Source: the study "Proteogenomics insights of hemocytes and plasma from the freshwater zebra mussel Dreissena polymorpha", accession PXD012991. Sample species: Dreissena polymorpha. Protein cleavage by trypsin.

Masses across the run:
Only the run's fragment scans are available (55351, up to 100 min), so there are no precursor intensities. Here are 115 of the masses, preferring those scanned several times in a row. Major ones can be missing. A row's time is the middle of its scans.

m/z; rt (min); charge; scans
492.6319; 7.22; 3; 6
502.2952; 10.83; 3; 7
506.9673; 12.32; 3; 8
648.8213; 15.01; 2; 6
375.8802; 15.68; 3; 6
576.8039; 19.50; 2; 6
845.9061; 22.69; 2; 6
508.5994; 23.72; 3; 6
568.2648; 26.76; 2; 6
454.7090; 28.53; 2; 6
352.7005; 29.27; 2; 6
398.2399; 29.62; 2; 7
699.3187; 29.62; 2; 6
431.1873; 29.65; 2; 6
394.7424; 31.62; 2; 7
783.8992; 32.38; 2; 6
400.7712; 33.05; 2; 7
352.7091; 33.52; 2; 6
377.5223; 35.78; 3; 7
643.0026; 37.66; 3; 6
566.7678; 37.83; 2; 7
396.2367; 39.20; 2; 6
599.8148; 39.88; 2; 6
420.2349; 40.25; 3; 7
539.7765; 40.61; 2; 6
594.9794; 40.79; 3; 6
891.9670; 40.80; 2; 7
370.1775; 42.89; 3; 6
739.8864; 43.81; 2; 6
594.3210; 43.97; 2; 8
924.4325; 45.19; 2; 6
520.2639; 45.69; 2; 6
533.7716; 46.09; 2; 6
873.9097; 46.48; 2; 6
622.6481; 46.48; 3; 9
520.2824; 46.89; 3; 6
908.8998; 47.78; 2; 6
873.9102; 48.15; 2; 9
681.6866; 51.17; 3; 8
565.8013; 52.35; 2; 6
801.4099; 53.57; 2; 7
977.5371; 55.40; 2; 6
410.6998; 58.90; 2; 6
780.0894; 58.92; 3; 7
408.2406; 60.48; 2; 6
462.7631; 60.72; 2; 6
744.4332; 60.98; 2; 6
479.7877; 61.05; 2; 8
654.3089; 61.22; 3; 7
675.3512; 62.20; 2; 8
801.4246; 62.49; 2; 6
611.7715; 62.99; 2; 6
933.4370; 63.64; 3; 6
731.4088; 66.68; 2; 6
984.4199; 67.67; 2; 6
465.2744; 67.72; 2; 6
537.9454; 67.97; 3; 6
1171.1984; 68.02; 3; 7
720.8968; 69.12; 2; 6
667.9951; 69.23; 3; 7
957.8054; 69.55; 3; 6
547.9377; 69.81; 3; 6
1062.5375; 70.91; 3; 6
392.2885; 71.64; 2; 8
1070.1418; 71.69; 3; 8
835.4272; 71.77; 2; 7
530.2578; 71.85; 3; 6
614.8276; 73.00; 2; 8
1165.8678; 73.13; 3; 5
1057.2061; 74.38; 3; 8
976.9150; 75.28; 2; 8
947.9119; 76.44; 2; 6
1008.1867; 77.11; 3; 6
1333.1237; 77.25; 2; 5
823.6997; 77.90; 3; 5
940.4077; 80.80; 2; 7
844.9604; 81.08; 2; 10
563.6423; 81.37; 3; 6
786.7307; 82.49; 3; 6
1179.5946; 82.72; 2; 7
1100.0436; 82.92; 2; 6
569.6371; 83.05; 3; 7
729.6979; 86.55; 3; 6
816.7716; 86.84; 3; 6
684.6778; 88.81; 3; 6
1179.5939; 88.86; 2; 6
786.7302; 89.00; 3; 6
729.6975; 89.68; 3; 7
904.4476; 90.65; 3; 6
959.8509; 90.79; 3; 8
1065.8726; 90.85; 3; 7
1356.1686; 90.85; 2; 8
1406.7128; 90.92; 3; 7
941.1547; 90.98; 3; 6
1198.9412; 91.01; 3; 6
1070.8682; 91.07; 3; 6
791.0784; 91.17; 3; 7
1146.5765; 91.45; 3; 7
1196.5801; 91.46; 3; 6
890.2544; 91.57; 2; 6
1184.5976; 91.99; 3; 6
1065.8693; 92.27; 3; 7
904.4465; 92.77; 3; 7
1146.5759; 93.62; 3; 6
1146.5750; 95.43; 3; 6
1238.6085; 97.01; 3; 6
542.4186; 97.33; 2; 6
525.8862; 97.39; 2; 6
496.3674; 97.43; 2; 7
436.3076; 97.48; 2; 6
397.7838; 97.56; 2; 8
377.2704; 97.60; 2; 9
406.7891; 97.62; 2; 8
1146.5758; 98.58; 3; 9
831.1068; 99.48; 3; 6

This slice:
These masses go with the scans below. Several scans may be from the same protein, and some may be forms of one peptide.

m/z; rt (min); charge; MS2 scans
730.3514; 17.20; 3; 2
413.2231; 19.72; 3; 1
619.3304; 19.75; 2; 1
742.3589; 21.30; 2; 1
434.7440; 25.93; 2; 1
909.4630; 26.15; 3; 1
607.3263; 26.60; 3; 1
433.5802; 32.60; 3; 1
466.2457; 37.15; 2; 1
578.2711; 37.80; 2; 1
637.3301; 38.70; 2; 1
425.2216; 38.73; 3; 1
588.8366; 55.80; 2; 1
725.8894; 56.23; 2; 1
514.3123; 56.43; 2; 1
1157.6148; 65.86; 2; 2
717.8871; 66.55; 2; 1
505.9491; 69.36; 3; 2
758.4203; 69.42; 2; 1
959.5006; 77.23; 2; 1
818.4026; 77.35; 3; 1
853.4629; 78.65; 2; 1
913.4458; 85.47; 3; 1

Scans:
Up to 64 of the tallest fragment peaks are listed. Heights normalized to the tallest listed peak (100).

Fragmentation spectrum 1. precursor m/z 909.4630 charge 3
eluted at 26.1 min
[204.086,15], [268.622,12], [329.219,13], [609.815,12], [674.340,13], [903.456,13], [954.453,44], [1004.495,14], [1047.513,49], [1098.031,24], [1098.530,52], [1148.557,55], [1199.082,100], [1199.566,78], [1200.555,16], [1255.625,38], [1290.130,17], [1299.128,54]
Candidate sequences:
- KSITTTSVSQSTSAETPTTSGTSPGRR selected as M+1 | fairly confident
Protein: IF rod domain-containing protein (DPMN_107716, A0A9D4QLA8)
Peaks accounted for:
[204.086,15] (?), [268.622,12] (?), [329.219,13] (b3), [609.815,12] (?), [674.340,13] (?), [903.456,13] (parent-17^3+), [954.453,44] (y19^2+), [1004.495,14] (?), [1047.513,49] (y21^2+), [1098.031,24] (y22^2+), [1098.530,52] (y22^2+ M+1), [1148.557,55] (y23^2+), [1199.082,100] (y24^2+), [1199.566,78] (?), [1200.555,16] (?), [1255.625,38] (y25^2+), [1290.130,17] (y26-18^2+), [1299.128,54] (y26^2+)

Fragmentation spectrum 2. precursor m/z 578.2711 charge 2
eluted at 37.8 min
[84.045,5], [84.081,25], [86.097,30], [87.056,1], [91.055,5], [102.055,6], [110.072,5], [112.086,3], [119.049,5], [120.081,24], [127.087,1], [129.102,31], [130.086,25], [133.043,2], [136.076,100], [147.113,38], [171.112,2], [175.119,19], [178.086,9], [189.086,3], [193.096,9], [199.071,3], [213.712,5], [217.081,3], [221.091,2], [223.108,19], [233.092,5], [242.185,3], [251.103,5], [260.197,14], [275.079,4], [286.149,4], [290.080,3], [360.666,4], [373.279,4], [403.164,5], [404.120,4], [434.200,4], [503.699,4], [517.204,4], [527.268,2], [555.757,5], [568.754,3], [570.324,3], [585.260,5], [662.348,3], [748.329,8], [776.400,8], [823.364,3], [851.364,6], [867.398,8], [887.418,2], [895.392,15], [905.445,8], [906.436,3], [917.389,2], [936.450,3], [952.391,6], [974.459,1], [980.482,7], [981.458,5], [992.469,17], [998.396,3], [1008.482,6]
Candidate sequences:
- YSENC[+57.0215]ELLK | confident
Protein: Alanine--glyoxylate aminotransferase (DPMN_090540, A0A9D4KY91)
Peaks accounted for:
[84.045,5] (E-18 immonium), [84.081,25] (K-17 immonium), [86.097,30] (L/I immonium), [87.056,1] (N immonium), [91.055,5] (?), [102.055,6] (E immonium), [110.072,5] (?), [112.086,3] (?), [119.049,5] (?), [120.081,24] (?), [127.087,1] (?), [129.102,31] (y1-18), [130.086,25] (y1-17), [133.043,2] (C(cam) immonium), [136.076,100] (Y immonium), [147.113,38] (y1), [171.112,2] (?), [175.119,19] (?), [178.086,9] (?), [189.086,3] (internal-SE-28), [193.096,9] (?), [199.071,3] (internal-SE-18), [213.712,5] (?), [217.081,3] (internal-SE), [221.091,2] (?), [223.108,19] (a2), [233.092,5] (b2-18), [242.185,3] (y2-18), [251.103,5] (b2), [260.197,14] (y2), [275.079,4] (internal-NC[+57.0215]), [286.149,4] (?), [290.080,3] (internal-C[+57.0215]E), [360.666,4] (?), [373.279,4] (y3), [403.164,5] (internal-C[+57.0215]EL), [404.120,4] (internal-ENC[+57.0215]), [434.200,4] (?), [503.699,4] (?), [517.204,4] (internal-NC[+57.0215]EL), [527.268,2] (?), [555.757,5] (?), [568.754,3] (?), [570.324,3] (?), [585.260,5] (?), [662.348,3] (y5), [748.329,8] (?), [776.400,8] (y6), [823.364,3] (?), [851.364,6] (?), [867.398,8] (?), [887.418,2] (y7-18), [895.392,15] (?), [905.445,8] (y7), [906.436,3] (?), [917.389,2] (?), [936.450,3] (?), [952.391,6] (?), [974.459,1] (y8-18), [980.482,7] (?), [981.458,5] (?), [992.469,17] (y8), [998.396,3] (?), [1008.482,6] (?)

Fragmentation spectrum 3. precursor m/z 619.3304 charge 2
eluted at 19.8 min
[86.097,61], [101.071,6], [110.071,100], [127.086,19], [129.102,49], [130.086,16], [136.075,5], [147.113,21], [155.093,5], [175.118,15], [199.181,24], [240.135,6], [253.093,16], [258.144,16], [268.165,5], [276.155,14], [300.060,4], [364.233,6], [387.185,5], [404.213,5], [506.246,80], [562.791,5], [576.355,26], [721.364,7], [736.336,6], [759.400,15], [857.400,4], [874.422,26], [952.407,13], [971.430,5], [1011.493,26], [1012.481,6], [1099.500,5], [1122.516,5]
Candidate sequences:
- IIHDNQLQEK | confident
Protein: Uncharacterized protein (DPMN_118691, A0A9D4JRB3)
Peaks accounted for:
[86.097,61] (L/I immonium), [101.071,6] (Q immonium), [110.071,100] (H immonium), [127.086,19] (?), [129.102,49] (y1-18), [130.086,16] (y1-17), [136.075,5] (?), [147.113,21] (y1), [155.093,5] (?), [175.118,15] (?), [199.181,24] (a2), [240.135,6] (?), [253.093,16] (internal-HD), [258.144,16] (y2-18), [268.165,5] (?), [276.155,14] (y2), [300.060,4] (?), [364.233,6] (b3), [387.185,5] (y3-17), [404.213,5] (y3), [506.246,80] (y8^2+), [562.791,5] (y9^2+), [576.355,26] (?), [721.364,7] (b6), [736.336,6] (?), [759.400,15] (y6), [857.400,4] (y7-17), [874.422,26] (y7), [952.407,13] (?), [971.430,5] (?), [1011.493,26] (y8), [1012.481,6] (?), [1099.500,5] (?), [1122.516,5] (?)

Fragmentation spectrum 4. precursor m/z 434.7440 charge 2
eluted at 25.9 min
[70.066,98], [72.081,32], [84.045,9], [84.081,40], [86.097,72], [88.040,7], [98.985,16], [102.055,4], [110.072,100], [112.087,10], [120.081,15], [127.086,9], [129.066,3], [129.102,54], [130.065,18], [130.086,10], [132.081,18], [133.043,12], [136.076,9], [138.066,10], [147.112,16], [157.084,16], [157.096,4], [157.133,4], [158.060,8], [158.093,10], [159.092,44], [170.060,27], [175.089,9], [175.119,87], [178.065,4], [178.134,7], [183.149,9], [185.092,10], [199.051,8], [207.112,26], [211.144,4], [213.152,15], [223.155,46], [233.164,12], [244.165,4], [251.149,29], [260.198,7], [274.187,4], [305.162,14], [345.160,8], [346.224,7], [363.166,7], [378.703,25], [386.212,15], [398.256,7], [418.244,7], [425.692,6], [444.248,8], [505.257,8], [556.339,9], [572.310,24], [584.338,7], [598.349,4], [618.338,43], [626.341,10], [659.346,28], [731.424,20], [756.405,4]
Candidate sequences:
- HLLAC[+57.0215]VR | fairly confident
Protein: Alanine--glyoxylate aminotransferase (DPMN_090540, A0A9D4KY91)
Peaks accounted for:
[70.066,98] (?), [72.081,32] (V immonium), [84.045,9] (?), [84.081,40] (?), [86.097,72] (L/I immonium), [88.040,7] (?), [98.985,16] (?), [102.055,4] (?), [110.072,100] (H immonium), [112.087,10] (R-17 immonium), [120.081,15] (?), [127.086,9] (?), [129.066,3] (?), [129.102,54] (?), [130.065,18] (?), [130.086,10] (?), [132.081,18] (?), [133.043,12] (C(cam) immonium), [136.076,9] (?), [138.066,10] (?), [147.112,16] (?), [157.084,16] (?), [157.096,4] (?), [157.133,4] (?), [158.060,8] (?), [158.093,10] (y1-17), [159.092,44] (?), [170.060,27] (?), [175.089,9] (?), [175.119,87] (y1), [178.065,4] (?), [178.134,7] (?), [183.149,9] (?), [185.092,10] (?), [199.051,8] (?), [207.112,26] (?), [211.144,4] (?), [213.152,15] (?), [223.155,46] (a2), [233.164,12] (?), [244.165,4] (?), [251.149,29] (b2), [260.198,7] (?), [274.187,4] (y2), [305.162,14] (?), [345.160,8] (internal-LAC[+57.0215]), [346.224,7] (b3-18), [363.166,7] (?), [378.703,25] (?), [386.212,15] (?), [398.256,7] (?), [418.244,7] (?), [425.692,6] (?), [444.248,8] (?), [505.257,8] (y4), [556.339,9] (?), [572.310,24] (?), [584.338,7] (?), [598.349,4] (?), [618.338,43] (y5), [626.341,10] (?), [659.346,28] (?), [731.424,20] (y6), [756.405,4] (?)

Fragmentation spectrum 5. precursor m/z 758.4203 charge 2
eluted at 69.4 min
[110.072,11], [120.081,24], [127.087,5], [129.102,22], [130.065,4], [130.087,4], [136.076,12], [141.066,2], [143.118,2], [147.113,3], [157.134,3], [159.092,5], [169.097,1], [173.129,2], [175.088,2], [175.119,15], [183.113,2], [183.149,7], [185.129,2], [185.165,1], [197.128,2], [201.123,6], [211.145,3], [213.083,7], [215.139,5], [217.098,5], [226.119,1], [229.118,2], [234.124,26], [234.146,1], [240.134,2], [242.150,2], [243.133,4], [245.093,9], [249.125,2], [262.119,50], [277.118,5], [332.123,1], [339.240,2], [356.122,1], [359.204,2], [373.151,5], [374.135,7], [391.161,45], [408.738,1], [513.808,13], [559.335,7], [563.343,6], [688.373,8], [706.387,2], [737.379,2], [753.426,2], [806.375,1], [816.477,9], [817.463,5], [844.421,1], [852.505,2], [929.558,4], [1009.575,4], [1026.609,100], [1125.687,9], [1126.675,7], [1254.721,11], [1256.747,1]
Candidate sequences:
- NFEVPIKEWVVR | confident
Protein: Uncharacterized protein (DPMN_118691, A0A9D4JRB3)
Peaks accounted for:
[110.072,11] (?), [120.081,24] (F immonium), [127.087,5] (?), [129.102,22] (?), [130.065,4] (?), [130.087,4] (?), [136.076,12] (?), [141.066,2] (?), [143.118,2] (?), [147.113,3] (?), [157.134,3] (?), [159.092,5] (W immonium), [169.097,1] (?), [173.129,2] (?), [175.088,2] (?), [175.119,15] (y1), [183.113,2] (?), [183.149,7] (internal-PI-28), [185.129,2] (?), [185.165,1] (?), [197.128,2] (internal-VP), [201.123,6] (internal-EV-28), [211.145,3] (internal-PI), [213.083,7] (?), [215.139,5] (?), [217.098,5] (?), [226.119,1] (?), [229.118,2] (internal-EV), [234.124,26] (a2), [234.146,1] (?), [240.134,2] (?), [242.150,2] (?), [243.133,4] (?), [245.093,9] (b2-17), [249.125,2] (internal-FE-28), [262.119,50] (b2), [277.118,5] (internal-FE), [332.123,1] (?), [339.240,2] (internal-PIK), [356.122,1] (?), [359.204,2] (?), [373.151,5] (b3-18), [374.135,7] (b3-17), [391.161,45] (b3), [408.738,1] (y6^2+), [513.808,13] (y8^2+), [559.335,7] (y4), [563.343,6] (y9^2+), [688.373,8] (y5), [706.387,2] (?), [737.379,2] (?), [753.426,2] (internal-PIKEWV), [806.375,1] (?), [816.477,9] (y6), [817.463,5] (?), [844.421,1] (?), [852.505,2] (?), [929.558,4] (y7), [1009.575,4] (y8-17), [1026.609,100] (y8), [1125.687,9] (y9), [1126.675,7] (?), [1254.721,11] (y10), [1256.747,1] (?)

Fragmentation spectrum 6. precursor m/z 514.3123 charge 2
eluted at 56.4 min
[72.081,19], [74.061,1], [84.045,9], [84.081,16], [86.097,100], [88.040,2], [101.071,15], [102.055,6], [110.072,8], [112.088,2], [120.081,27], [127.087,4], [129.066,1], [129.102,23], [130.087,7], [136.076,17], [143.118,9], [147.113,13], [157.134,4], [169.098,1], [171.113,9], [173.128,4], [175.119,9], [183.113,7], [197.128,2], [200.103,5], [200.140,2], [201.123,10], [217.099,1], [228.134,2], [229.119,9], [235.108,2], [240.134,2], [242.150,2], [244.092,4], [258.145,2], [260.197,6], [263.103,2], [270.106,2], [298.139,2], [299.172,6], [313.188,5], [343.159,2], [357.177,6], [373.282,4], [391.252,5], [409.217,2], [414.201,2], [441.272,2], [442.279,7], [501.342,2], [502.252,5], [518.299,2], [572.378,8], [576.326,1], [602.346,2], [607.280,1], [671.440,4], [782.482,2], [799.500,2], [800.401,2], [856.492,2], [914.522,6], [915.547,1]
Candidate sequences:
- IDQVAQLLK | confident
Protein: phospholipase A2 (DPMN_023651, A0A9D4RBK9)
Peaks accounted for:
[72.081,19] (V immonium), [74.061,1] (?), [84.045,9] (Q-17 immonium), [84.081,16] (K-17 immonium), [86.097,100] (L/I immonium), [88.040,2] (D immonium), [101.071,15] (Q immonium), [102.055,6] (?), [110.072,8] (?), [112.088,2] (?), [120.081,27] (?), [127.087,4] (?), [129.066,1] (?), [129.102,23] (y1-18), [130.087,7] (y1-17), [136.076,17] (?), [143.118,9] (internal-VA-28), [147.113,13] (y1), [157.134,4] (?), [169.098,1] (?), [171.113,9] (internal-VA), [173.128,4] (?), [175.119,9] (?), [183.113,7] (?), [197.128,2] (?), [200.103,5] (internal-AQ), [200.140,2] (internal-QV-28), [201.123,10] (a2), [217.099,1] (?), [228.134,2] (internal-QV), [229.119,9] (b2), [235.108,2] (?), [240.134,2] (?), [242.150,2] (internal-QL), [244.092,4] (internal-DQ), [258.145,2] (?), [260.197,6] (y2), [263.103,2] (?), [270.106,2] (?), [298.139,2] (?), [299.172,6] (internal-QVA), [313.188,5] (internal-AQL), [343.159,2] (internal-DQV), [357.177,6] (b3), [373.282,4] (y3), [391.252,5] (?), [409.217,2] (?), [414.201,2] (internal-DQVA), [441.272,2] (?), [442.279,7] (?), [501.342,2] (y4), [502.252,5] (?), [518.299,2] (?), [572.378,8] (y5), [576.326,1] (?), [602.346,2] (?), [607.280,1] (?), [671.440,4] (y6), [782.482,2] (y7-17), [799.500,2] (y7), [800.401,2] (?), [856.492,2] (?), [914.522,6] (y8), [915.547,1] (?)

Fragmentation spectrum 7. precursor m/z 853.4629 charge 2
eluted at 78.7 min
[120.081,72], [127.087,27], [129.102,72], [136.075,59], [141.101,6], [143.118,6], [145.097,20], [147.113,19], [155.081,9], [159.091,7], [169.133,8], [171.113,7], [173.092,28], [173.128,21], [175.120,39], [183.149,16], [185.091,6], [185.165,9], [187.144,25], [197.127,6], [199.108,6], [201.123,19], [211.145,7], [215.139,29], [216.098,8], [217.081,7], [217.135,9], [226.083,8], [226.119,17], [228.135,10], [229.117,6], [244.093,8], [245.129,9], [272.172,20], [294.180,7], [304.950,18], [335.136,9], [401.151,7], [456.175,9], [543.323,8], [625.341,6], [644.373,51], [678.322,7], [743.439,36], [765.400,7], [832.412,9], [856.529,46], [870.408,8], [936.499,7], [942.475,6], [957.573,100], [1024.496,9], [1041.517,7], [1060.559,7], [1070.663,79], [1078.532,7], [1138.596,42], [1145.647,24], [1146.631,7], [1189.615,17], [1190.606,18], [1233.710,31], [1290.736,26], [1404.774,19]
Candidate sequences:
- TAENGYLTLVTASLPR | confident
Protein: Uncharacterized protein (DPMN_084430, A0A9D3YAR3)
Peaks accounted for:
[120.081,72] (?), [127.087,27] (?), [129.102,72] (?), [136.075,59] (Y immonium), [141.101,6] (?), [143.118,6] (?), [145.097,20] (a2), [147.113,19] (?), [155.081,9] (b2-18), [159.091,7] (?), [169.133,8] (?), [171.113,7] (?), [173.092,28] (b2), [173.128,21] (internal-VT-28), [175.120,39] (y1), [183.149,16] (internal-LP-28), [185.091,6] (?), [185.165,9] (?), [187.144,25] (internal-LT-28), [197.127,6] (internal-LT-18), [199.108,6] (?), [201.123,19] (internal-VT), [211.145,7] (internal-LP), [215.139,29] (internal-LT), [216.098,8] (internal-EN-28), [217.081,7] (?), [217.135,9] (?), [226.083,8] (internal-EN-18), [226.119,17] (?), [228.135,10] (?), [229.117,6] (?), [244.093,8] (internal-EN), [245.129,9] (?), [272.172,20] (y2), [294.180,7] (?), [304.950,18] (?), [335.136,9] (internal-NGY), [401.151,7] (?), [456.175,9] (b5-17), [543.323,8] (y5), [625.341,6] (?), [644.373,51] (y6), [678.322,7] (?), [743.439,36] (y7), [765.400,7] (?), [832.412,9] (?), [856.529,46] (y8), [870.408,8] (?), [936.499,7] (?), [942.475,6] (?), [957.573,100] (y9), [1024.496,9] (?), [1041.517,7] (?), [1060.559,7] (?), [1070.663,79] (y10), [1078.532,7] (?), [1138.596,42] (?), [1145.647,24] (?), [1146.631,7] (?), [1189.615,17] (?), [1190.606,18] (?), [1233.710,31] (y11), [1290.736,26] (y12), [1404.774,19] (y13)

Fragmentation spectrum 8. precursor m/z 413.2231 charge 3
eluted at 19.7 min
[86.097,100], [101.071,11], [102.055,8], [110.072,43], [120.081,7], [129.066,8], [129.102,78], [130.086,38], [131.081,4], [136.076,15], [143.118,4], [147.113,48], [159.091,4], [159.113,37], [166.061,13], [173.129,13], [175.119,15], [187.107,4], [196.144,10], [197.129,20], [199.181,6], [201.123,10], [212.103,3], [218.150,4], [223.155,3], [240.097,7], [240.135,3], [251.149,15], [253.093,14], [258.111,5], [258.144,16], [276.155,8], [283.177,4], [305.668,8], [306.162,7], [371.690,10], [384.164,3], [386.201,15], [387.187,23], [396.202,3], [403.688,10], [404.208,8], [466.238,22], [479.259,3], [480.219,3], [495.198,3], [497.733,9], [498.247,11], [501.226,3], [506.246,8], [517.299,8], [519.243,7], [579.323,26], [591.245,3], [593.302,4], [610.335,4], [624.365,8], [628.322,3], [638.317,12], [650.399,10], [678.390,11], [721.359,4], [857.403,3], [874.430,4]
The same neutral mass as scan 3, in a different charge state and at about the same time. Shared peaks include scan 3's b6, y1, y2, y3, y7 and y8^2+.
Candidate sequences:
- IIHDNQLQEK | confident
Protein: Uncharacterized protein (DPMN_118691, A0A9D4JRB3)
Peaks accounted for:
[86.097,100] (L/I immonium), [101.071,11] (Q immonium), [102.055,8] (E immonium), [110.072,43] (H immonium), [120.081,7] (?), [129.066,8] (?), [129.102,78] (y1-18), [130.086,38] (y1-17), [131.081,4] (?), [136.076,15] (?), [143.118,4] (?), [147.113,48] (y1), [159.091,4] (?), [159.113,37] (?), [166.061,13] (?), [173.129,13] (?), [175.119,15] (?), [187.107,4] (?), [196.144,10] (?), [197.129,20] (?), [199.181,6] (a2), [201.123,10] (?), [212.103,3] (?), [218.150,4] (?), [223.155,3] (internal-IH-28), [240.097,7] (internal-QE-18), [240.135,3] (b4^2+), [251.149,15] (internal-IH), [253.093,14] (internal-HD), [258.111,5] (internal-QE), [258.144,16] (y2-18), [276.155,8] (y2), [283.177,4] (?), [305.668,8] (?), [306.162,7] (?), [371.690,10] (y6-17^2+), [384.164,3] (?), [386.201,15] (y3-18), [387.187,23] (y3-17), [396.202,3] (?), [403.688,10] (?), [404.208,8] (y3), [466.238,22] (?), [479.259,3] (b4), [480.219,3] (internal-IHDN), [495.198,3] (?), [497.733,9] (y8-17^2+), [498.247,11] (?), [501.226,3] (?), [506.246,8] (y8^2+), [517.299,8] (y4), [519.243,7] (?), [579.323,26] (?), [591.245,3] (?), [593.302,4] (b5), [610.335,4] (?), [624.365,8] (?), [628.322,3] (y5-17), [638.317,12] (?), [650.399,10] (?), [678.390,11] (?), [721.359,4] (b6), [857.403,3] (y7-17), [874.430,4] (y7)

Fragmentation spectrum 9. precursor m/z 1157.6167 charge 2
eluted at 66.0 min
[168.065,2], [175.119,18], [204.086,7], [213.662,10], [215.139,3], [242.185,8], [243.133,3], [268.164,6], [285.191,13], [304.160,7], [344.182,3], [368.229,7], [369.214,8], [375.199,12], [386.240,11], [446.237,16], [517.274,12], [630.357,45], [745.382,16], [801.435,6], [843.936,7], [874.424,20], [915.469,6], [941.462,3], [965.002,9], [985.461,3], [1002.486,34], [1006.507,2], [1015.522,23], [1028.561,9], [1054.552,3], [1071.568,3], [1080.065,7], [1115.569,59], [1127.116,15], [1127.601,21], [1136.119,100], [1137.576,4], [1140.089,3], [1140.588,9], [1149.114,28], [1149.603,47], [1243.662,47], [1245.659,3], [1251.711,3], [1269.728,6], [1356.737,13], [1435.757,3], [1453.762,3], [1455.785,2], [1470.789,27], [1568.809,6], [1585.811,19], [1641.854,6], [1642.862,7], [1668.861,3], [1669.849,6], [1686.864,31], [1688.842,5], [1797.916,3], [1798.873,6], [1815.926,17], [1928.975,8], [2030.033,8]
Candidate sequences: no peptide assigned

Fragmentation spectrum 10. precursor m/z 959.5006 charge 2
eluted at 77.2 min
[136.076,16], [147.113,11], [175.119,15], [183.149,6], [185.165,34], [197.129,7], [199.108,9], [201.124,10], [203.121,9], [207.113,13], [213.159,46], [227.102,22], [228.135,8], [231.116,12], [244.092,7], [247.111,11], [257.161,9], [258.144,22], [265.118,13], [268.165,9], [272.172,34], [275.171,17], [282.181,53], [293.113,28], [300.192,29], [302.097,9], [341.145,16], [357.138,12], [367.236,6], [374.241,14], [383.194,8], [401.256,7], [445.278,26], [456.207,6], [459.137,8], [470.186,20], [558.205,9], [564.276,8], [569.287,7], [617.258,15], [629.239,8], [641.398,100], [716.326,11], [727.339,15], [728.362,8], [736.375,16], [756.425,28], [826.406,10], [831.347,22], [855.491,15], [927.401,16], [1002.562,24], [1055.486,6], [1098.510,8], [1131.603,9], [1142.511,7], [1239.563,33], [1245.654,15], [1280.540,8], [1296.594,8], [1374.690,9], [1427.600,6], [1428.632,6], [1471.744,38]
Candidate sequences:
- VLSFPENEFVDPVAVQK | confident
Protein: Alanine--glyoxylate aminotransferase (DPMN_090540, A0A9D4KY91)
Peaks accounted for:
[136.076,16] (?), [147.113,11] (y1), [175.119,15] (?), [183.149,6] (?), [185.165,34] (a2), [197.129,7] (internal-PV), [199.108,9] (internal-PE-28), [201.124,10] (internal-LS), [203.121,9] (?), [207.113,13] (?), [213.159,46] (b2), [227.102,22] (internal-PE), [228.135,8] (internal-VQ), [231.116,12] (?), [244.092,7] (internal-EN), [247.111,11] (?), [257.161,9] (y2-18), [258.144,22] (y2-17), [265.118,13] (?), [268.165,9] (internal-PVA), [272.172,34] (?), [275.171,17] (y2), [282.181,53] (b3-18), [293.113,28] (?), [300.192,29] (b3), [302.097,9] (?), [341.145,16] (internal-PEN), [357.138,12] (?), [367.236,6] (internal-PVAV), [374.241,14] (y3), [383.194,8] (internal-DPVA), [401.256,7] (?), [445.278,26] (y4), [456.207,6] (?), [459.137,8] (?), [470.186,20] (internal-PENE), [558.205,9] (?), [564.276,8] (?), [569.287,7] (?), [617.258,15] (internal-PENEF), [629.239,8] (?), [641.398,100] (y6), [716.326,11] (internal-PENEFV), [727.339,15] (?), [728.362,8] (?), [736.375,16] (y13^2+), [756.425,28] (y7), [826.406,10] (?), [831.347,22] (?), [855.491,15] (y8), [927.401,16] (?), [1002.562,24] (y9), [1055.486,6] (?), [1098.510,8] (?), [1131.603,9] (y10), [1142.511,7] (?), [1239.563,33] (?), [1245.654,15] (y11), [1280.540,8] (?), [1296.594,8] (?), [1374.690,9] (y12), [1427.600,6] (?), [1428.632,6] (?), [1471.744,38] (y13)

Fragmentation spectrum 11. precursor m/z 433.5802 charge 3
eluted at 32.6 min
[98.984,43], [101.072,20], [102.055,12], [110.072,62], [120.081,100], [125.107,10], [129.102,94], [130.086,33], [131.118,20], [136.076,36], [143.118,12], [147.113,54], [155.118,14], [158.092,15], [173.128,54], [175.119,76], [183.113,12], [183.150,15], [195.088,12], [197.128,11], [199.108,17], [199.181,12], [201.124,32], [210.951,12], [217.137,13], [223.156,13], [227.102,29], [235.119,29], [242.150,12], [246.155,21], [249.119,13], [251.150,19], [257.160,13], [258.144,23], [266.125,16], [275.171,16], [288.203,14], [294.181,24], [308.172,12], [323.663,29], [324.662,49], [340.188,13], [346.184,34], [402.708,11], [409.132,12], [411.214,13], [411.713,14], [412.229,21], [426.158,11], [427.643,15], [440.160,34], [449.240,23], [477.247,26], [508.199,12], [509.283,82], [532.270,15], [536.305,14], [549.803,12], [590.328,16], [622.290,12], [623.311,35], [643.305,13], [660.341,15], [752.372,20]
Candidate sequences:
- LSPELHIPHQK | confident
Protein: Uncharacterized protein (DPMN_118691, A0A9D4JRB3)
Peaks accounted for:
[98.984,43] (?), [101.072,20] (Q immonium), [102.055,12] (E immonium), [110.072,62] (H immonium), [120.081,100] (?), [125.107,10] (?), [129.102,94] (y1-18), [130.086,33] (y1-17), [131.118,20] (?), [136.076,36] (?), [143.118,12] (?), [147.113,54] (y1), [155.118,14] (?), [158.092,15] (?), [173.128,54] (a2), [175.119,76] (?), [183.113,12] (b2-18), [183.150,15] (?), [195.088,12] (?), [197.128,11] (?), [199.108,17] (?), [199.181,12] (?), [201.124,32] (b2), [210.951,12] (?), [217.137,13] (?), [223.156,13] (?), [227.102,29] (?), [235.119,29] (?), [242.150,12] (?), [246.155,21] (?), [249.119,13] (?), [251.150,19] (?), [257.160,13] (y2-18), [258.144,23] (y2-17), [266.125,16] (?), [275.171,16] (y2), [288.203,14] (?), [294.181,24] (?), [308.172,12] (?), [323.663,29] (?), [324.662,49] (?), [340.188,13] (internal-PEL), [346.184,34] (?), [402.708,11] (?), [409.132,12] (?), [411.214,13] (?), [411.713,14] (?), [412.229,21] (y3), [426.158,11] (?), [427.643,15] (?), [440.160,34] (?), [449.240,23] (?), [477.247,26] (internal-PELH), [508.199,12] (?), [509.283,82] (y4), [532.270,15] (?), [536.305,14] (?), [549.803,12] (y9^2+), [590.328,16] (internal-PELHI), [622.290,12] (?), [623.311,35] (?), [643.305,13] (?), [660.341,15] (?), [752.372,20] (?)

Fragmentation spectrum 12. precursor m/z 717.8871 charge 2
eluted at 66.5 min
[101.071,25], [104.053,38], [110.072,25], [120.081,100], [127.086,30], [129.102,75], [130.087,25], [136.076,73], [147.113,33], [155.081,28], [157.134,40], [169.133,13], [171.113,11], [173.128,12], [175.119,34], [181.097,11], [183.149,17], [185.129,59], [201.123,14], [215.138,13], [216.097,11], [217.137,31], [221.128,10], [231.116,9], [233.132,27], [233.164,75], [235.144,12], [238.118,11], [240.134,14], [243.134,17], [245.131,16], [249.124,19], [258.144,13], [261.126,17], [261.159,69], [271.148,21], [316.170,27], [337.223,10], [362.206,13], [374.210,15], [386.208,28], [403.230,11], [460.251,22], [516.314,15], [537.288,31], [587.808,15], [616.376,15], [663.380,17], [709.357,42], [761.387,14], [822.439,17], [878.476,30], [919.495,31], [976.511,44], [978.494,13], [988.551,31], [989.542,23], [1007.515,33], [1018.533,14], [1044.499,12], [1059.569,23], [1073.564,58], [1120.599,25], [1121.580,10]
Candidate sequences:
- LFTPGPLGTSMSVK | confident
Protein: Alanine--glyoxylate aminotransferase (DPMN_090540, A0A9D4KY91)
Peaks accounted for:
[101.071,25] (?), [104.053,38] (M immonium), [110.072,25] (?), [120.081,100] (F immonium), [127.086,30] (?), [129.102,75] (y1-18), [130.087,25] (y1-17), [136.076,73] (?), [147.113,33] (y1), [155.081,28] (?), [157.134,40] (?), [169.133,13] (?), [171.113,11] (?), [173.128,12] (?), [175.119,34] (?), [181.097,11] (?), [183.149,17] (?), [185.129,59] (?), [201.123,14] (?), [215.138,13] (?), [216.097,11] (?), [217.137,31] (?), [221.128,10] (?), [231.116,9] (?), [233.132,27] (?), [233.164,75] (a2), [235.144,12] (?), [238.118,11] (?), [240.134,14] (?), [243.134,17] (?), [245.131,16] (?), [249.124,19] (?), [258.144,13] (?), [261.126,17] (?), [261.159,69] (b2), [271.148,21] (?), [316.170,27] (?), [337.223,10] (?), [362.206,13] (b3), [374.210,15] (?), [386.208,28] (?), [403.230,11] (?), [460.251,22] (y9^2+), [516.314,15] (?), [537.288,31] (y11^2+), [587.808,15] (y12^2+), [616.376,15] (?), [663.380,17] (?), [709.357,42] (y7), [761.387,14] (?), [822.439,17] (y8), [878.476,30] (?), [919.495,31] (y9), [976.511,44] (y10), [978.494,13] (?), [988.551,31] (?), [989.542,23] (?), [1007.515,33] (?), [1018.533,14] (?), [1044.499,12] (?), [1059.569,23] (?), [1073.564,58] (y11), [1120.599,25] (?), [1121.580,10] (?)
Likely interfering peptide: IAMLESQFLQQK (2+, m/z 718.38): 185.129: b2 | 316.170: b3 | 403.230: y3 | 516.314: y4 | 663.380: y5 | 878.476: y7 | 1007.515: y8 | 1120.599: y9

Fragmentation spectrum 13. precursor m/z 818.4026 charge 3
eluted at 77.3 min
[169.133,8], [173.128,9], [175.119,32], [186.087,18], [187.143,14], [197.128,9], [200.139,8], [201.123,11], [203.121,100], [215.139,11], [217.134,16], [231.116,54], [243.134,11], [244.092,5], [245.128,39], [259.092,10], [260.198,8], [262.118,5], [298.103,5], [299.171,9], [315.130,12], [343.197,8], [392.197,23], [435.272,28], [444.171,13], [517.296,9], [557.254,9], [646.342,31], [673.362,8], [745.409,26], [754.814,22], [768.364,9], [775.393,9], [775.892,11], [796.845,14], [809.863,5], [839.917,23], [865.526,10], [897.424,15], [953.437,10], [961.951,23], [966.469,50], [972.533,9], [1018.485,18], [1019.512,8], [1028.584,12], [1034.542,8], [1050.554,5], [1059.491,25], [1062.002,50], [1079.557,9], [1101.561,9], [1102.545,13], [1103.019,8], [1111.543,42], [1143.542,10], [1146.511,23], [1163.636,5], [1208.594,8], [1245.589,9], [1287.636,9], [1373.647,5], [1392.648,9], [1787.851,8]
Candidate sequences:
- MVVSLEDEANRELPTSMDLFR selected as M+1 | confident
Protein: Uncharacterized protein (DPMN_118691, A0A9D4JRB3)
Peaks accounted for:
[169.133,8] (?), [173.128,9] (internal-SL-28), [175.119,32] (y1), [186.087,18] (internal-AN), [187.143,14] (?), [197.128,9] (?), [200.139,8] (?), [201.123,11] (internal-SL), [203.121,100] (a2), [215.139,11] (internal-LE-28), [217.134,16] (?), [231.116,54] (b2), [243.134,11] (internal-LE), [244.092,5] (?), [245.128,39] (?), [259.092,10] (?), [260.198,8] (?), [262.118,5] (?), [298.103,5] (?), [299.171,9] (?), [315.130,12] (internal-EAN), [343.197,8] (?), [392.197,23] (?), [435.272,28] (y3), [444.171,13] (?), [517.296,9] (?), [557.254,9] (?), [646.342,31] (?), [673.362,8] (?), [745.409,26] (?), [754.814,22] (?), [768.364,9] (y6), [775.393,9] (y13^2+), [775.892,11] (y13^2+ M+1), [796.845,14] (?), [809.863,5] (?), [839.917,23] (y14^2+), [865.526,10] (?), [897.424,15] (y15^2+), [953.437,10] (y16-17^2+), [961.951,23] (y16^2+), [966.469,50] (y8), [972.533,9] (?), [1018.485,18] (y17^2+), [1019.512,8] (?), [1028.584,12] (?), [1034.542,8] (?), [1050.554,5] (?), [1059.491,25] (?), [1062.002,50] (y18^2+), [1079.557,9] (y9), [1101.561,9] (?), [1102.545,13] (y19-18^2+), [1103.019,8] (y19-17^2+), [1111.543,42] (y19^2+), [1143.542,10] (?), [1146.511,23] (?), [1163.636,5] (?), [1208.594,8] (y10), [1245.589,9] (?), [1287.636,9] (?), [1373.647,5] (b12), [1392.648,9] (?), [1787.851,8] (?)

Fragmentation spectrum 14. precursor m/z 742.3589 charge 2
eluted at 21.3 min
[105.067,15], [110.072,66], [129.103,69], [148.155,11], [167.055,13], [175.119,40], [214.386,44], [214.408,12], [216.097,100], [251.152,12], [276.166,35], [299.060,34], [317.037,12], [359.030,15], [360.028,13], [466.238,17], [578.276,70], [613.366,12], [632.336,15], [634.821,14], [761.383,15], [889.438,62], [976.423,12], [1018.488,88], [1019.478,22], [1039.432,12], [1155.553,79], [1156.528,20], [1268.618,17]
Candidate sequences:
- SQIHEQELNETR | confident
Protein: IF rod domain-containing protein (DPMN_107716, A0A9D4QLA8)
Peaks accounted for:
[105.067,15] (?), [110.072,66] (H immonium), [129.103,69] (?), [148.155,11] (?), [167.055,13] (?), [175.119,40] (y1), [214.386,44] (?), [214.408,12] (?), [216.097,100] (b2), [251.152,12] (internal-IH), [276.166,35] (y2), [299.060,34] (?), [317.037,12] (?), [359.030,15] (?), [360.028,13] (?), [466.238,17] (b4), [578.276,70] (y9^2+), [613.366,12] (?), [632.336,15] (y5), [634.821,14] (y10^2+), [761.383,15] (y6), [889.438,62] (y7), [976.423,12] (?), [1018.488,88] (y8), [1019.478,22] (?), [1039.432,12] (?), [1155.553,79] (y9), [1156.528,20] (?), [1268.618,17] (y10)

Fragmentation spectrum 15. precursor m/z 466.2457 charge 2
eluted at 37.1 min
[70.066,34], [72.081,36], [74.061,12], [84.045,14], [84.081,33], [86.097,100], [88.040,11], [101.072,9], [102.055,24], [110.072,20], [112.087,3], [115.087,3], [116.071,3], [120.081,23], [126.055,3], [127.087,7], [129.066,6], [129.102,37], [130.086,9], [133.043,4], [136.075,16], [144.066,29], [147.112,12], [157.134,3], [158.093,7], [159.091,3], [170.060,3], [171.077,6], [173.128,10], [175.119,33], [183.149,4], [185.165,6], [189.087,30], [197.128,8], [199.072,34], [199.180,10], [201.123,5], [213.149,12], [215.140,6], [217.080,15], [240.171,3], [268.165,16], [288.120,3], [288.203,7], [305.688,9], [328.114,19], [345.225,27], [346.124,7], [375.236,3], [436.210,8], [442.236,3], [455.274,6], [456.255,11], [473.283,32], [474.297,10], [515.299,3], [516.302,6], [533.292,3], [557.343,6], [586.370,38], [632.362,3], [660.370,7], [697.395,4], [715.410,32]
Candidate sequences:
- DTEIQGLR | confident
Protein: IF rod domain-containing protein (DPMN_107716, A0A9D4QLA8)
Peaks accounted for:
[70.066,34] (?), [72.081,36] (?), [74.061,12] (T immonium), [84.045,14] (E-18 immonium), [84.081,33] (?), [86.097,100] (L/I immonium), [88.040,11] (a1), [101.072,9] (Q immonium), [102.055,24] (E immonium), [110.072,20] (?), [112.087,3] (R-17 immonium), [115.087,3] (?), [116.071,3] (?), [120.081,23] (?), [126.055,3] (?), [127.087,7] (?), [129.066,6] (?), [129.102,37] (?), [130.086,9] (?), [133.043,4] (?), [136.075,16] (?), [144.066,29] (?), [147.112,12] (?), [157.134,3] (?), [158.093,7] (y1-17), [159.091,3] (?), [170.060,3] (?), [171.077,6] (?), [173.128,10] (?), [175.119,33] (y1), [183.149,4] (?), [185.165,6] (?), [189.087,30] (a2), [197.128,8] (?), [199.072,34] (b2-18), [199.180,10] (?), [201.123,5] (?), [213.149,12] (?), [215.140,6] (?), [217.080,15] (b2), [240.171,3] (?), [268.165,16] (?), [288.120,3] (?), [288.203,7] (y2), [305.688,9] (?), [328.114,19] (b3-18), [345.225,27] (y3), [346.124,7] (b3), [375.236,3] (?), [436.210,8] (?), [442.236,3] (?), [455.274,6] (y4-18), [456.255,11] (y4-17), [473.283,32] (y4), [474.297,10] (?), [515.299,3] (?), [516.302,6] (?), [533.292,3] (?), [557.343,6] (?), [586.370,38] (y5), [632.362,3] (?), [660.370,7] (?), [697.395,4] (y6-18), [715.410,32] (y6)

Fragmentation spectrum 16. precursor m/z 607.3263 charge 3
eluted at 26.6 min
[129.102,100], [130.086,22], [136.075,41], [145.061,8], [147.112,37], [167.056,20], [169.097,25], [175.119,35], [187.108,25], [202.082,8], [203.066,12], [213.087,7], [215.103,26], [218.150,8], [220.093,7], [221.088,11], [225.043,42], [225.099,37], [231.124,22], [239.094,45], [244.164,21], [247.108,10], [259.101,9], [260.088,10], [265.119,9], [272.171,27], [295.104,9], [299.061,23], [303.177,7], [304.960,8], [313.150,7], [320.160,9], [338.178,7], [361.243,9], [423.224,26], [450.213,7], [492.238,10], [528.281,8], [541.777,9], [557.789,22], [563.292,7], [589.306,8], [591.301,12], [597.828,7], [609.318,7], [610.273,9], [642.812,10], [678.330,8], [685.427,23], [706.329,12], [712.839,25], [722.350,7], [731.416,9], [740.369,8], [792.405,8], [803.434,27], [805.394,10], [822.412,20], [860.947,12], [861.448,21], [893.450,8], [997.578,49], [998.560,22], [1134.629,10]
Candidate sequences:
- VDGSGAAKHPNTPQVTLK | fairly confident
Protein: Uncharacterized protein (DPMN_118691, A0A9D4JRB3)
Peaks accounted for:
[129.102,100] (y1-18), [130.086,22] (y1-17), [136.075,41] (?), [145.061,8] (?), [147.112,37] (y1), [167.056,20] (?), [169.097,25] (?), [175.119,35] (?), [187.108,25] (a2), [202.082,8] (internal-GSG), [203.066,12] (?), [213.087,7] (?), [215.103,26] (b2), [218.150,8] (?), [220.093,7] (?), [221.088,11] (?), [225.043,42] (?), [225.099,37] (?), [231.124,22] (?), [239.094,45] (?), [244.164,21] (?), [247.108,10] (?), [259.101,9] (?), [260.088,10] (internal-DGS), [265.119,9] (?), [272.171,27] (?), [295.104,9] (?), [299.061,23] (?), [303.177,7] (?), [304.960,8] (?), [313.150,7] (internal-PNT), [320.160,9] (?), [338.178,7] (?), [361.243,9] (y3), [423.224,26] (?), [450.213,7] (internal-HPNT), [492.238,10] (?), [528.281,8] (?), [541.777,9] (?), [557.789,22] (?), [563.292,7] (?), [589.306,8] (?), [591.301,12] (?), [597.828,7] (?), [609.318,7] (?), [610.273,9] (?), [642.812,10] (?), [678.330,8] (?), [685.427,23] (y6), [706.329,12] (?), [712.839,25] (?), [722.350,7] (?), [731.416,9] (y14^2+), [740.369,8] (?), [792.405,8] (?), [803.434,27] (y16^2+), [805.394,10] (b9-18), [822.412,20] (?), [860.947,12] (y17^2+), [861.448,21] (y17^2+ M+1), [893.450,8] (?), [997.578,49] (y9), [998.560,22] (?), [1134.629,10] (y10)

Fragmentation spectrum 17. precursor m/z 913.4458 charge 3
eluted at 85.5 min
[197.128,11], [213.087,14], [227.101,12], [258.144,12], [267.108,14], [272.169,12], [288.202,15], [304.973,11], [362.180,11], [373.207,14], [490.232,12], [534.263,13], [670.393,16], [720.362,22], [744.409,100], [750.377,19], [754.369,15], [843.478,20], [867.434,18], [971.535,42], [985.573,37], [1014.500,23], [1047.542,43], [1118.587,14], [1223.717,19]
Candidate sequences:
- HELPGSVFFVDAM[+15.9949]SSFGAVPLDLMR | fairly confident
Protein: Alanine--glyoxylate aminotransferase (DPMN_090540, A0A9D4KY91)
Peaks accounted for:
[197.128,11] (internal-VP), [213.087,14] (?), [227.101,12] (?), [258.144,12] (?), [267.108,14] (b2), [272.169,12] (?), [288.202,15] (?), [304.973,11] (?), [362.180,11] (b3-18), [373.207,14] (?), [490.232,12] (?), [534.263,13] (b5), [670.393,16] (?), [720.362,22] (b7), [744.409,100] (y6), [750.377,19] (?), [754.369,15] (?), [843.478,20] (y7), [867.434,18] (b8), [971.535,42] (y9), [985.573,37] (?), [1014.500,23] (b9), [1047.542,43] (?), [1118.587,14] (y10), [1223.717,19] (?)

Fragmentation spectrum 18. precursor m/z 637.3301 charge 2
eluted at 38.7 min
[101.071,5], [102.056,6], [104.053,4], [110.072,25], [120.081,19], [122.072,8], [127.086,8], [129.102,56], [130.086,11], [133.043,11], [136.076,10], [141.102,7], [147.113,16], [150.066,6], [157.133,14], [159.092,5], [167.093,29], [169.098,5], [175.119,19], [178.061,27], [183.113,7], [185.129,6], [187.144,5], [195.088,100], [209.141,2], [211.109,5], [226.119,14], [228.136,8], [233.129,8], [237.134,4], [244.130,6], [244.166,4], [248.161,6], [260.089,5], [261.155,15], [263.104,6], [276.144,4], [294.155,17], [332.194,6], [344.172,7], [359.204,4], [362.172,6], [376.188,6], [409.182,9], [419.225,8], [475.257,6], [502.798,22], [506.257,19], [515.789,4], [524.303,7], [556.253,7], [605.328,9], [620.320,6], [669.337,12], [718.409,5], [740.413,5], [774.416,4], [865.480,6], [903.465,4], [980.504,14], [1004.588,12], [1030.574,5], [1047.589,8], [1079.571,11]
Candidate sequences:
- GHVDFLVSSANK | confident
Protein: Alanine--glyoxylate aminotransferase (DPMN_090540, A0A9D4KY91)
Peaks accounted for:
[101.071,5] (?), [102.056,6] (?), [104.053,4] (?), [110.072,25] (H immonium), [120.081,19] (F immonium), [122.072,8] (?), [127.086,8] (?), [129.102,56] (y1-18), [130.086,11] (y1-17), [133.043,11] (?), [136.076,10] (?), [141.102,7] (?), [147.113,16] (y1), [150.066,6] (?), [157.133,14] (?), [159.092,5] (?), [167.093,29] (a2), [169.098,5] (?), [175.119,19] (?), [178.061,27] (?), [183.113,7] (?), [185.129,6] (?), [187.144,5] (?), [195.088,100] (b2), [209.141,2] (internal-HV-28), [211.109,5] (?), [226.119,14] (?), [228.136,8] (?), [233.129,8] (?), [237.134,4] (internal-HV), [244.130,6] (y2-17), [244.166,4] (?), [248.161,6] (?), [260.089,5] (?), [261.155,15] (y2), [263.104,6] (internal-DF), [276.144,4] (b3-18), [294.155,17] (b3), [332.194,6] (y3), [344.172,7] (?), [359.204,4] (?), [362.172,6] (internal-VDF), [376.188,6] (internal-DFL), [409.182,9] (b4), [419.225,8] (y4), [475.257,6] (internal-VDFL), [502.798,22] (?), [506.257,19] (y5), [515.789,4] (?), [524.303,7] (?), [556.253,7] (b5), [605.328,9] (y6), [620.320,6] (?), [669.337,12] (b6), [718.409,5] (y7), [740.413,5] (?), [774.416,4] (?), [865.480,6] (y8), [903.465,4] (?), [980.504,14] (y9), [1004.588,12] (?), [1030.574,5] (?), [1047.589,8] (?), [1079.571,11] (y10)

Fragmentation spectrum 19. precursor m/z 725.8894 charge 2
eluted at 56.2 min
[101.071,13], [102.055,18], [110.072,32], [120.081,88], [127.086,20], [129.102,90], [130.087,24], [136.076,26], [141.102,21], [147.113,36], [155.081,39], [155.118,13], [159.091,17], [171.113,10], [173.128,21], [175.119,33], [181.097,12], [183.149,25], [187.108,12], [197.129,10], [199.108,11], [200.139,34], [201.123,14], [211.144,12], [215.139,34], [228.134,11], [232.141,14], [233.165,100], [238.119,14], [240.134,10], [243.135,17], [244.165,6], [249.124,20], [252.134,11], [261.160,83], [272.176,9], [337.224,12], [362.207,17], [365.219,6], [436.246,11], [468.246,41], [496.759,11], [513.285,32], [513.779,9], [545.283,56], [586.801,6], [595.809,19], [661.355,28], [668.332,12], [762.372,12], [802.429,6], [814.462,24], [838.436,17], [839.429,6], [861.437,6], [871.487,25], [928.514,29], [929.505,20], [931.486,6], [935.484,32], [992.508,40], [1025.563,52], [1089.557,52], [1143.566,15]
Against scan 12, the neutral mass is about 16.00 Da heavier. Recurring here: scan 12's b2, b3 and y1. Moved by the same mass, divided by the ion's charge: scan 12's y8 to 838.436, y9 to 935.484, y9^2+ to 468.246, y10 to 992.508, y11 to 1089.557.
Candidate sequences:
- LFTPGPLGTSM[+15.9949]SVK | fairly confident
Protein: Alanine--glyoxylate aminotransferase (DPMN_090540, A0A9D4KY91)
Peaks accounted for:
[101.071,13] (?), [102.055,18] (?), [110.072,32] (?), [120.081,88] (F immonium), [127.086,20] (internal-PG-28), [129.102,90] (y1-18), [130.087,24] (y1-17), [136.076,26] (?), [141.102,21] (?), [147.113,36] (y1), [155.081,39] (internal-PG), [155.118,13] (?), [159.091,17] (?), [171.113,10] (internal-LG), [173.128,21] (?), [175.119,33] (?), [181.097,12] (internal-TP-18), [183.149,25] (internal-PL-28), [187.108,12] (internal-SV), [197.129,10] (?), [199.108,11] (internal-TP), [200.139,34] (?), [201.123,14] (?), [211.144,12] (internal-PL), [215.139,34] (?), [228.134,11] (?), [232.141,14] (?), [233.165,100] (a2), [238.119,14] (?), [240.134,10] (?), [243.135,17] (?), [244.165,6] (?), [249.124,20] (internal-FT), [252.134,11] (internal-PGP), [261.160,83] (b2), [272.176,9] (?), [337.224,12] (?), [362.207,17] (b3), [365.219,6] (internal-PGPL), [436.246,11] (y9-64^2+), [468.246,41] (y9^2+), [496.759,11] (y10^2+), [513.285,32] (y11-64^2+), [513.779,9] (?), [545.283,56] (y11^2+), [586.801,6] (y12-18^2+), [595.809,19] (y12^2+), [661.355,28] (y7-64), [668.332,12] (y6), [762.372,12] (?), [802.429,6] (?), [814.462,24] (?), [838.436,17] (y8), [839.429,6] (?), [861.437,6] (?), [871.487,25] (y9-64), [928.514,29] (y10-64), [929.505,20] (?), [931.486,6] (?), [935.484,32] (y9), [992.508,40] (y10), [1025.563,52] (y11-64), [1089.557,52] (y11), [1143.566,15] (?)

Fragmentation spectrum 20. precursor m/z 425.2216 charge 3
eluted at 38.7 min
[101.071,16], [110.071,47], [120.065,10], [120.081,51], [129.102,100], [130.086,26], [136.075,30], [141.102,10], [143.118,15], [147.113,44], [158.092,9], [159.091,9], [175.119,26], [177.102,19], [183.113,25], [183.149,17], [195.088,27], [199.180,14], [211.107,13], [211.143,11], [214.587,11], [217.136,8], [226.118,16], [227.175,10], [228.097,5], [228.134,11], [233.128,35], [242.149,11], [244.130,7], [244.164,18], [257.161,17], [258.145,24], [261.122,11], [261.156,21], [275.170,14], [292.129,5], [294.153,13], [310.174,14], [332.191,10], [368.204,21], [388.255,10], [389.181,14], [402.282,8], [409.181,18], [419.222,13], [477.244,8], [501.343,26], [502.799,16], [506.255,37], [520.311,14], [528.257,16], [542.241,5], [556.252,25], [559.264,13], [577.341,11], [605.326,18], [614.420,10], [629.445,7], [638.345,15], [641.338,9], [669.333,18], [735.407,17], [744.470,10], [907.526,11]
The same neutral mass as scan 18, at another charge and at about the same time. Recurring here: scan 18's b5, b6, y1, y2, y3, y4, y5 and y6.
Candidate sequences:
- GHVDFLVSSANK | confident
Protein: Alanine--glyoxylate aminotransferase (DPMN_090540, A0A9D4KY91)
Peaks accounted for:
[101.071,16] (?), [110.071,47] (H immonium), [120.065,10] (?), [120.081,51] (F immonium), [129.102,100] (y1-18), [130.086,26] (y1-17), [136.075,30] (?), [141.102,10] (?), [143.118,15] (?), [147.113,44] (y1), [158.092,9] (?), [159.091,9] (?), [175.119,26] (?), [177.102,19] (?), [183.113,25] (?), [183.149,17] (?), [195.088,27] (b2), [199.180,14] (?), [211.107,13] (?), [211.143,11] (?), [214.587,11] (?), [217.136,8] (?), [226.118,16] (?), [227.175,10] (?), [228.097,5] (?), [228.134,11] (?), [233.128,35] (?), [242.149,11] (?), [244.130,7] (y2-17), [244.164,18] (?), [257.161,17] (?), [258.145,24] (?), [261.122,11] (?), [261.156,21] (y2), [275.170,14] (?), [292.129,5] (?), [294.153,13] (b3), [310.174,14] (?), [332.191,10] (y3), [368.204,21] (?), [388.255,10] (?), [389.181,14] (?), [402.282,8] (?), [409.181,18] (b4), [419.222,13] (y4), [477.244,8] (?), [501.343,26] (?), [502.799,16] (?), [506.255,37] (y5), [520.311,14] (?), [528.257,16] (a5), [542.241,5] (?), [556.252,25] (b5), [559.264,13] (?), [577.341,11] (?), [605.326,18] (y6), [614.420,10] (?), [629.445,7] (?), [638.345,15] (?), [641.338,9] (a6), [669.333,18] (b6), [735.407,17] (?), [744.470,10] (?), [907.526,11] (?)

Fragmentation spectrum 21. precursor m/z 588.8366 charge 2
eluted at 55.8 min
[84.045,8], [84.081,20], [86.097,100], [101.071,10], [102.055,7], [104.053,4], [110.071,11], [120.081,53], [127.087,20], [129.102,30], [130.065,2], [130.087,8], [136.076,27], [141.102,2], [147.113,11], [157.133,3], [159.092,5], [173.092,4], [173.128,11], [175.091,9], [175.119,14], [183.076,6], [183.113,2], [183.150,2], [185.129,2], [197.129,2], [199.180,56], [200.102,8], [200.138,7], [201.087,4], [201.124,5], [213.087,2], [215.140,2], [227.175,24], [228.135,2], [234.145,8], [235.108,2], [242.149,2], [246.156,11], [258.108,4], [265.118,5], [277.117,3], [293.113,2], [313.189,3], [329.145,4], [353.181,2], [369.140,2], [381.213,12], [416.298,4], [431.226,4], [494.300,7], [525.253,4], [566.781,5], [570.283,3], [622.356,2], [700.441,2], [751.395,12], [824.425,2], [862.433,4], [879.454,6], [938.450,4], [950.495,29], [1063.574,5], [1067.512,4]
Candidate sequences:
- LLAQEQLFSK | confident
Protein: Protein HTATIP2 (DPMN_006540, A0A9D4RXK1)
Peaks accounted for:
[84.045,8] (E-18 immonium), [84.081,20] (K-17 immonium), [86.097,100] (L/I immonium), [101.071,10] (Q immonium), [102.055,7] (E immonium), [104.053,4] (?), [110.071,11] (?), [120.081,53] (F immonium), [127.087,20] (?), [129.102,30] (y1-18), [130.065,2] (?), [130.087,8] (y1-17), [136.076,27] (?), [141.102,2] (?), [147.113,11] (y1), [157.133,3] (internal-LA-28), [159.092,5] (?), [173.092,4] (?), [173.128,11] (?), [175.091,9] (?), [175.119,14] (?), [183.076,6] (?), [183.113,2] (?), [183.150,2] (?), [185.129,2] (internal-LA), [197.129,2] (?), [199.180,56] (a2), [200.102,8] (internal-AQ), [200.138,7] (?), [201.087,4] (?), [201.124,5] (?), [213.087,2] (?), [215.140,2] (?), [227.175,24] (b2), [228.135,2] (?), [234.145,8] (y2), [235.108,2] (internal-FS), [242.149,2] (internal-QL), [246.156,11] (?), [258.108,4] (internal-QE), [265.118,5] (?), [277.117,3] (?), [293.113,2] (?), [313.189,3] (internal-LAQ), [329.145,4] (internal-AQE), [353.181,2] (?), [369.140,2] (?), [381.213,12] (y3), [416.298,4] (?), [431.226,4] (y7-18^2+), [494.300,7] (y4), [525.253,4] (?), [566.781,5] (?), [570.283,3] (?), [622.356,2] (y5), [700.441,2] (?), [751.395,12] (y6), [824.425,2] (?), [862.433,4] (y7-17), [879.454,6] (y7), [938.450,4] (?), [950.495,29] (y8), [1063.574,5] (y9), [1067.512,4] (?)

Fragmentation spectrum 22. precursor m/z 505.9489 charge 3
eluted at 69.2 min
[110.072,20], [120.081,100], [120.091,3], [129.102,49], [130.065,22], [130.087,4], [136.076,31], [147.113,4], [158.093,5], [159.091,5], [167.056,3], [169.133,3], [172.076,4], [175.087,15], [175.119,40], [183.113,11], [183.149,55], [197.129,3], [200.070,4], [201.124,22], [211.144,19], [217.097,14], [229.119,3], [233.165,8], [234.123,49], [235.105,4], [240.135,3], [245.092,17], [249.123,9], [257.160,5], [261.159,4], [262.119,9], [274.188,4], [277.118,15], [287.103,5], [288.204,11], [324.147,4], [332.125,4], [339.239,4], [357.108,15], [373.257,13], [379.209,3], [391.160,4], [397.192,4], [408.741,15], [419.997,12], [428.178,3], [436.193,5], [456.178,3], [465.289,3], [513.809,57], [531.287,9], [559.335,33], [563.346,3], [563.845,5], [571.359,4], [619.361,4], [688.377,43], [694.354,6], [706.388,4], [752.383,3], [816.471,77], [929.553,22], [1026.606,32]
The same neutral mass as scan 5, at another charge and at about the same time. The peaks in common include that scan's y4, y5, y6, y6^2+, y7, y8, y8^2+ and y9^2+.
Candidate sequences:
- NFEVPIKEWVVR | confident
Protein: Uncharacterized protein (DPMN_118691, A0A9D4JRB3)
Peaks accounted for:
[110.072,20] (?), [120.081,100] (F immonium), [120.091,3] (?), [129.102,49] (?), [130.065,22] (?), [130.087,4] (?), [136.076,31] (?), [147.113,4] (?), [158.093,5] (y1-17), [159.091,5] (W immonium), [167.056,3] (?), [169.133,3] (internal-VP-28), [172.076,4] (?), [175.087,15] (?), [175.119,40] (y1), [183.113,11] (?), [183.149,55] (internal-PI-28), [197.129,3] (internal-VP), [200.070,4] (?), [201.124,22] (internal-EV-28), [211.144,19] (internal-PI), [217.097,14] (?), [229.119,3] (internal-EV), [233.165,8] (?), [234.123,49] (a2), [235.105,4] (?), [240.135,3] (?), [245.092,17] (b2-17), [249.123,9] (internal-FE-28), [257.160,5] (y2-17), [261.159,4] (?), [262.119,9] (b2), [274.188,4] (y2), [277.118,15] (internal-FE), [287.103,5] (?), [288.204,11] (?), [324.147,4] (?), [332.125,4] (?), [339.239,4] (internal-PIK), [357.108,15] (?), [373.257,13] (y3), [379.209,3] (?), [391.160,4] (b3), [397.192,4] (?), [408.741,15] (y6^2+), [419.997,12] (?), [428.178,3] (?), [436.193,5] (?), [456.178,3] (?), [465.289,3] (y7^2+), [513.809,57] (y8^2+), [531.287,9] (?), [559.335,33] (y4), [563.346,3] (y9^2+), [563.845,5] (?), [571.359,4] (?), [619.361,4] (?), [688.377,43] (y5), [694.354,6] (?), [706.388,4] (?), [752.383,3] (?), [816.471,77] (y6), [929.553,22] (y7), [1026.606,32] (y8)

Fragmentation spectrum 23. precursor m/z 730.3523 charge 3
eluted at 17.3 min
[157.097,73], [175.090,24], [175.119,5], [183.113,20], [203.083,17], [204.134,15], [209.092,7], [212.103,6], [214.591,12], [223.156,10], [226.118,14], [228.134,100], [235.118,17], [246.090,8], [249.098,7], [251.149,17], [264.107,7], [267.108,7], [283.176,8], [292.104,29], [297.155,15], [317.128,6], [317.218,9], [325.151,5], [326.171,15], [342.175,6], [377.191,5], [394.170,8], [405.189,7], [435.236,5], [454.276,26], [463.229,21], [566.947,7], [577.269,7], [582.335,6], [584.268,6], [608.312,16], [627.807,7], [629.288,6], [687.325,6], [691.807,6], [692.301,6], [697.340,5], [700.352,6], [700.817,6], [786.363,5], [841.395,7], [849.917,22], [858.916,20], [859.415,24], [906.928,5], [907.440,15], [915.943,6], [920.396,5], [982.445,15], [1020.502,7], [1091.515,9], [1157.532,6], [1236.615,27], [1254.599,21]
Candidate sequences: unassigned

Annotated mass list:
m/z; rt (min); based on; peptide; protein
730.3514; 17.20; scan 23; not assigned; -
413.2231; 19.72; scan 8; IIHDNQLQEK; Uncharacterized protein (A0A9D4JRB3)
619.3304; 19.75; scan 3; IIHDNQLQEK; Uncharacterized protein (A0A9D4JRB3)
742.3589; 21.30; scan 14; SQIHEQELNETR; IF rod domain-containing protein (A0A9D4QLA8)
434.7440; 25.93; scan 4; HLLAC[+57.0215]VR; Alanine--glyoxylate aminotransferase (A0A9D4KY91)
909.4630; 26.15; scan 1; KSITTTSVSQSTSAETPTTSGTSPGRR selected as M+1; IF rod domain-containing protein (A0A9D4QLA8)
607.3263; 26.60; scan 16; VDGSGAAKHPNTPQVTLK; Uncharacterized protein (A0A9D4JRB3)
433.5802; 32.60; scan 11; LSPELHIPHQK; Uncharacterized protein (A0A9D4JRB3)
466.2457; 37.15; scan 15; DTEIQGLR; IF rod domain-containing protein (A0A9D4QLA8)
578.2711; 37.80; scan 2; YSENC[+57.0215]ELLK; Alanine--glyoxylate aminotransferase (A0A9D4KY91)
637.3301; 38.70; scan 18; GHVDFLVSSANK; Alanine--glyoxylate aminotransferase (A0A9D4KY91)
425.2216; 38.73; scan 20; GHVDFLVSSANK; Alanine--glyoxylate aminotransferase (A0A9D4KY91)
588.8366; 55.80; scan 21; LLAQEQLFSK; Protein HTATIP2 (A0A9D4RXK1)
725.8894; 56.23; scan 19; LFTPGPLGTSM[+15.9949]SVK; Alanine--glyoxylate aminotransferase (A0A9D4KY91)
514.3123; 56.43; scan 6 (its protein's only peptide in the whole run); IDQVAQLLK; phospholipase A2 (A0A9D4RBK9) (rests on one peptide)
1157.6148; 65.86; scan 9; not assigned; -
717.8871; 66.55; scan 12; LFTPGPLGTSMSVK; Alanine--glyoxylate aminotransferase (A0A9D4KY91)
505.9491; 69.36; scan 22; NFEVPIKEWVVR; Uncharacterized protein (A0A9D4JRB3)
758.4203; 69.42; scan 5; NFEVPIKEWVVR; Uncharacterized protein (A0A9D4JRB3)
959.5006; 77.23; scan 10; VLSFPENEFVDPVAVQK; Alanine--glyoxylate aminotransferase (A0A9D4KY91)
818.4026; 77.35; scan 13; MVVSLEDEANRELPTSMDLFR selected as M+1; Uncharacterized protein (A0A9D4JRB3)
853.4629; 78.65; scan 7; TAENGYLTLVTASLPR; Uncharacterized protein (A0A9D3YAR3)
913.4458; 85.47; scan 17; HELPGSVFFVDAM[+15.9949]SSFGAVPLDLMR; Alanine--glyoxylate aminotransferase (A0A9D4KY91)

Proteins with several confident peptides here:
- Scans 1, 14 and 15: 3 peptides of IF rod domain-containing protein (DPMN_107716, A0A9D4QLA8). These scans cover residues 8-34, 225-236 and 359-366 of its 402 residues.
- Scans 2, 4, 10, 12, 17, 18, 19 and 20: 6 peptides of Alanine--glyoxylate aminotransferase (DPMN_090540, A0A9D4KY91). These scans cover residues 41-54, 143-159, 194-230, 307-315 and 389-395 of its 408 residues.
- Scans 3, 5, 8, 11, 13, 16 and 22: 5 peptides of Uncharacterized protein (DPMN_118691, A0A9D4JRB3). These scans cover residues 22-32, 80-100 and 118-157 of its 626 residues.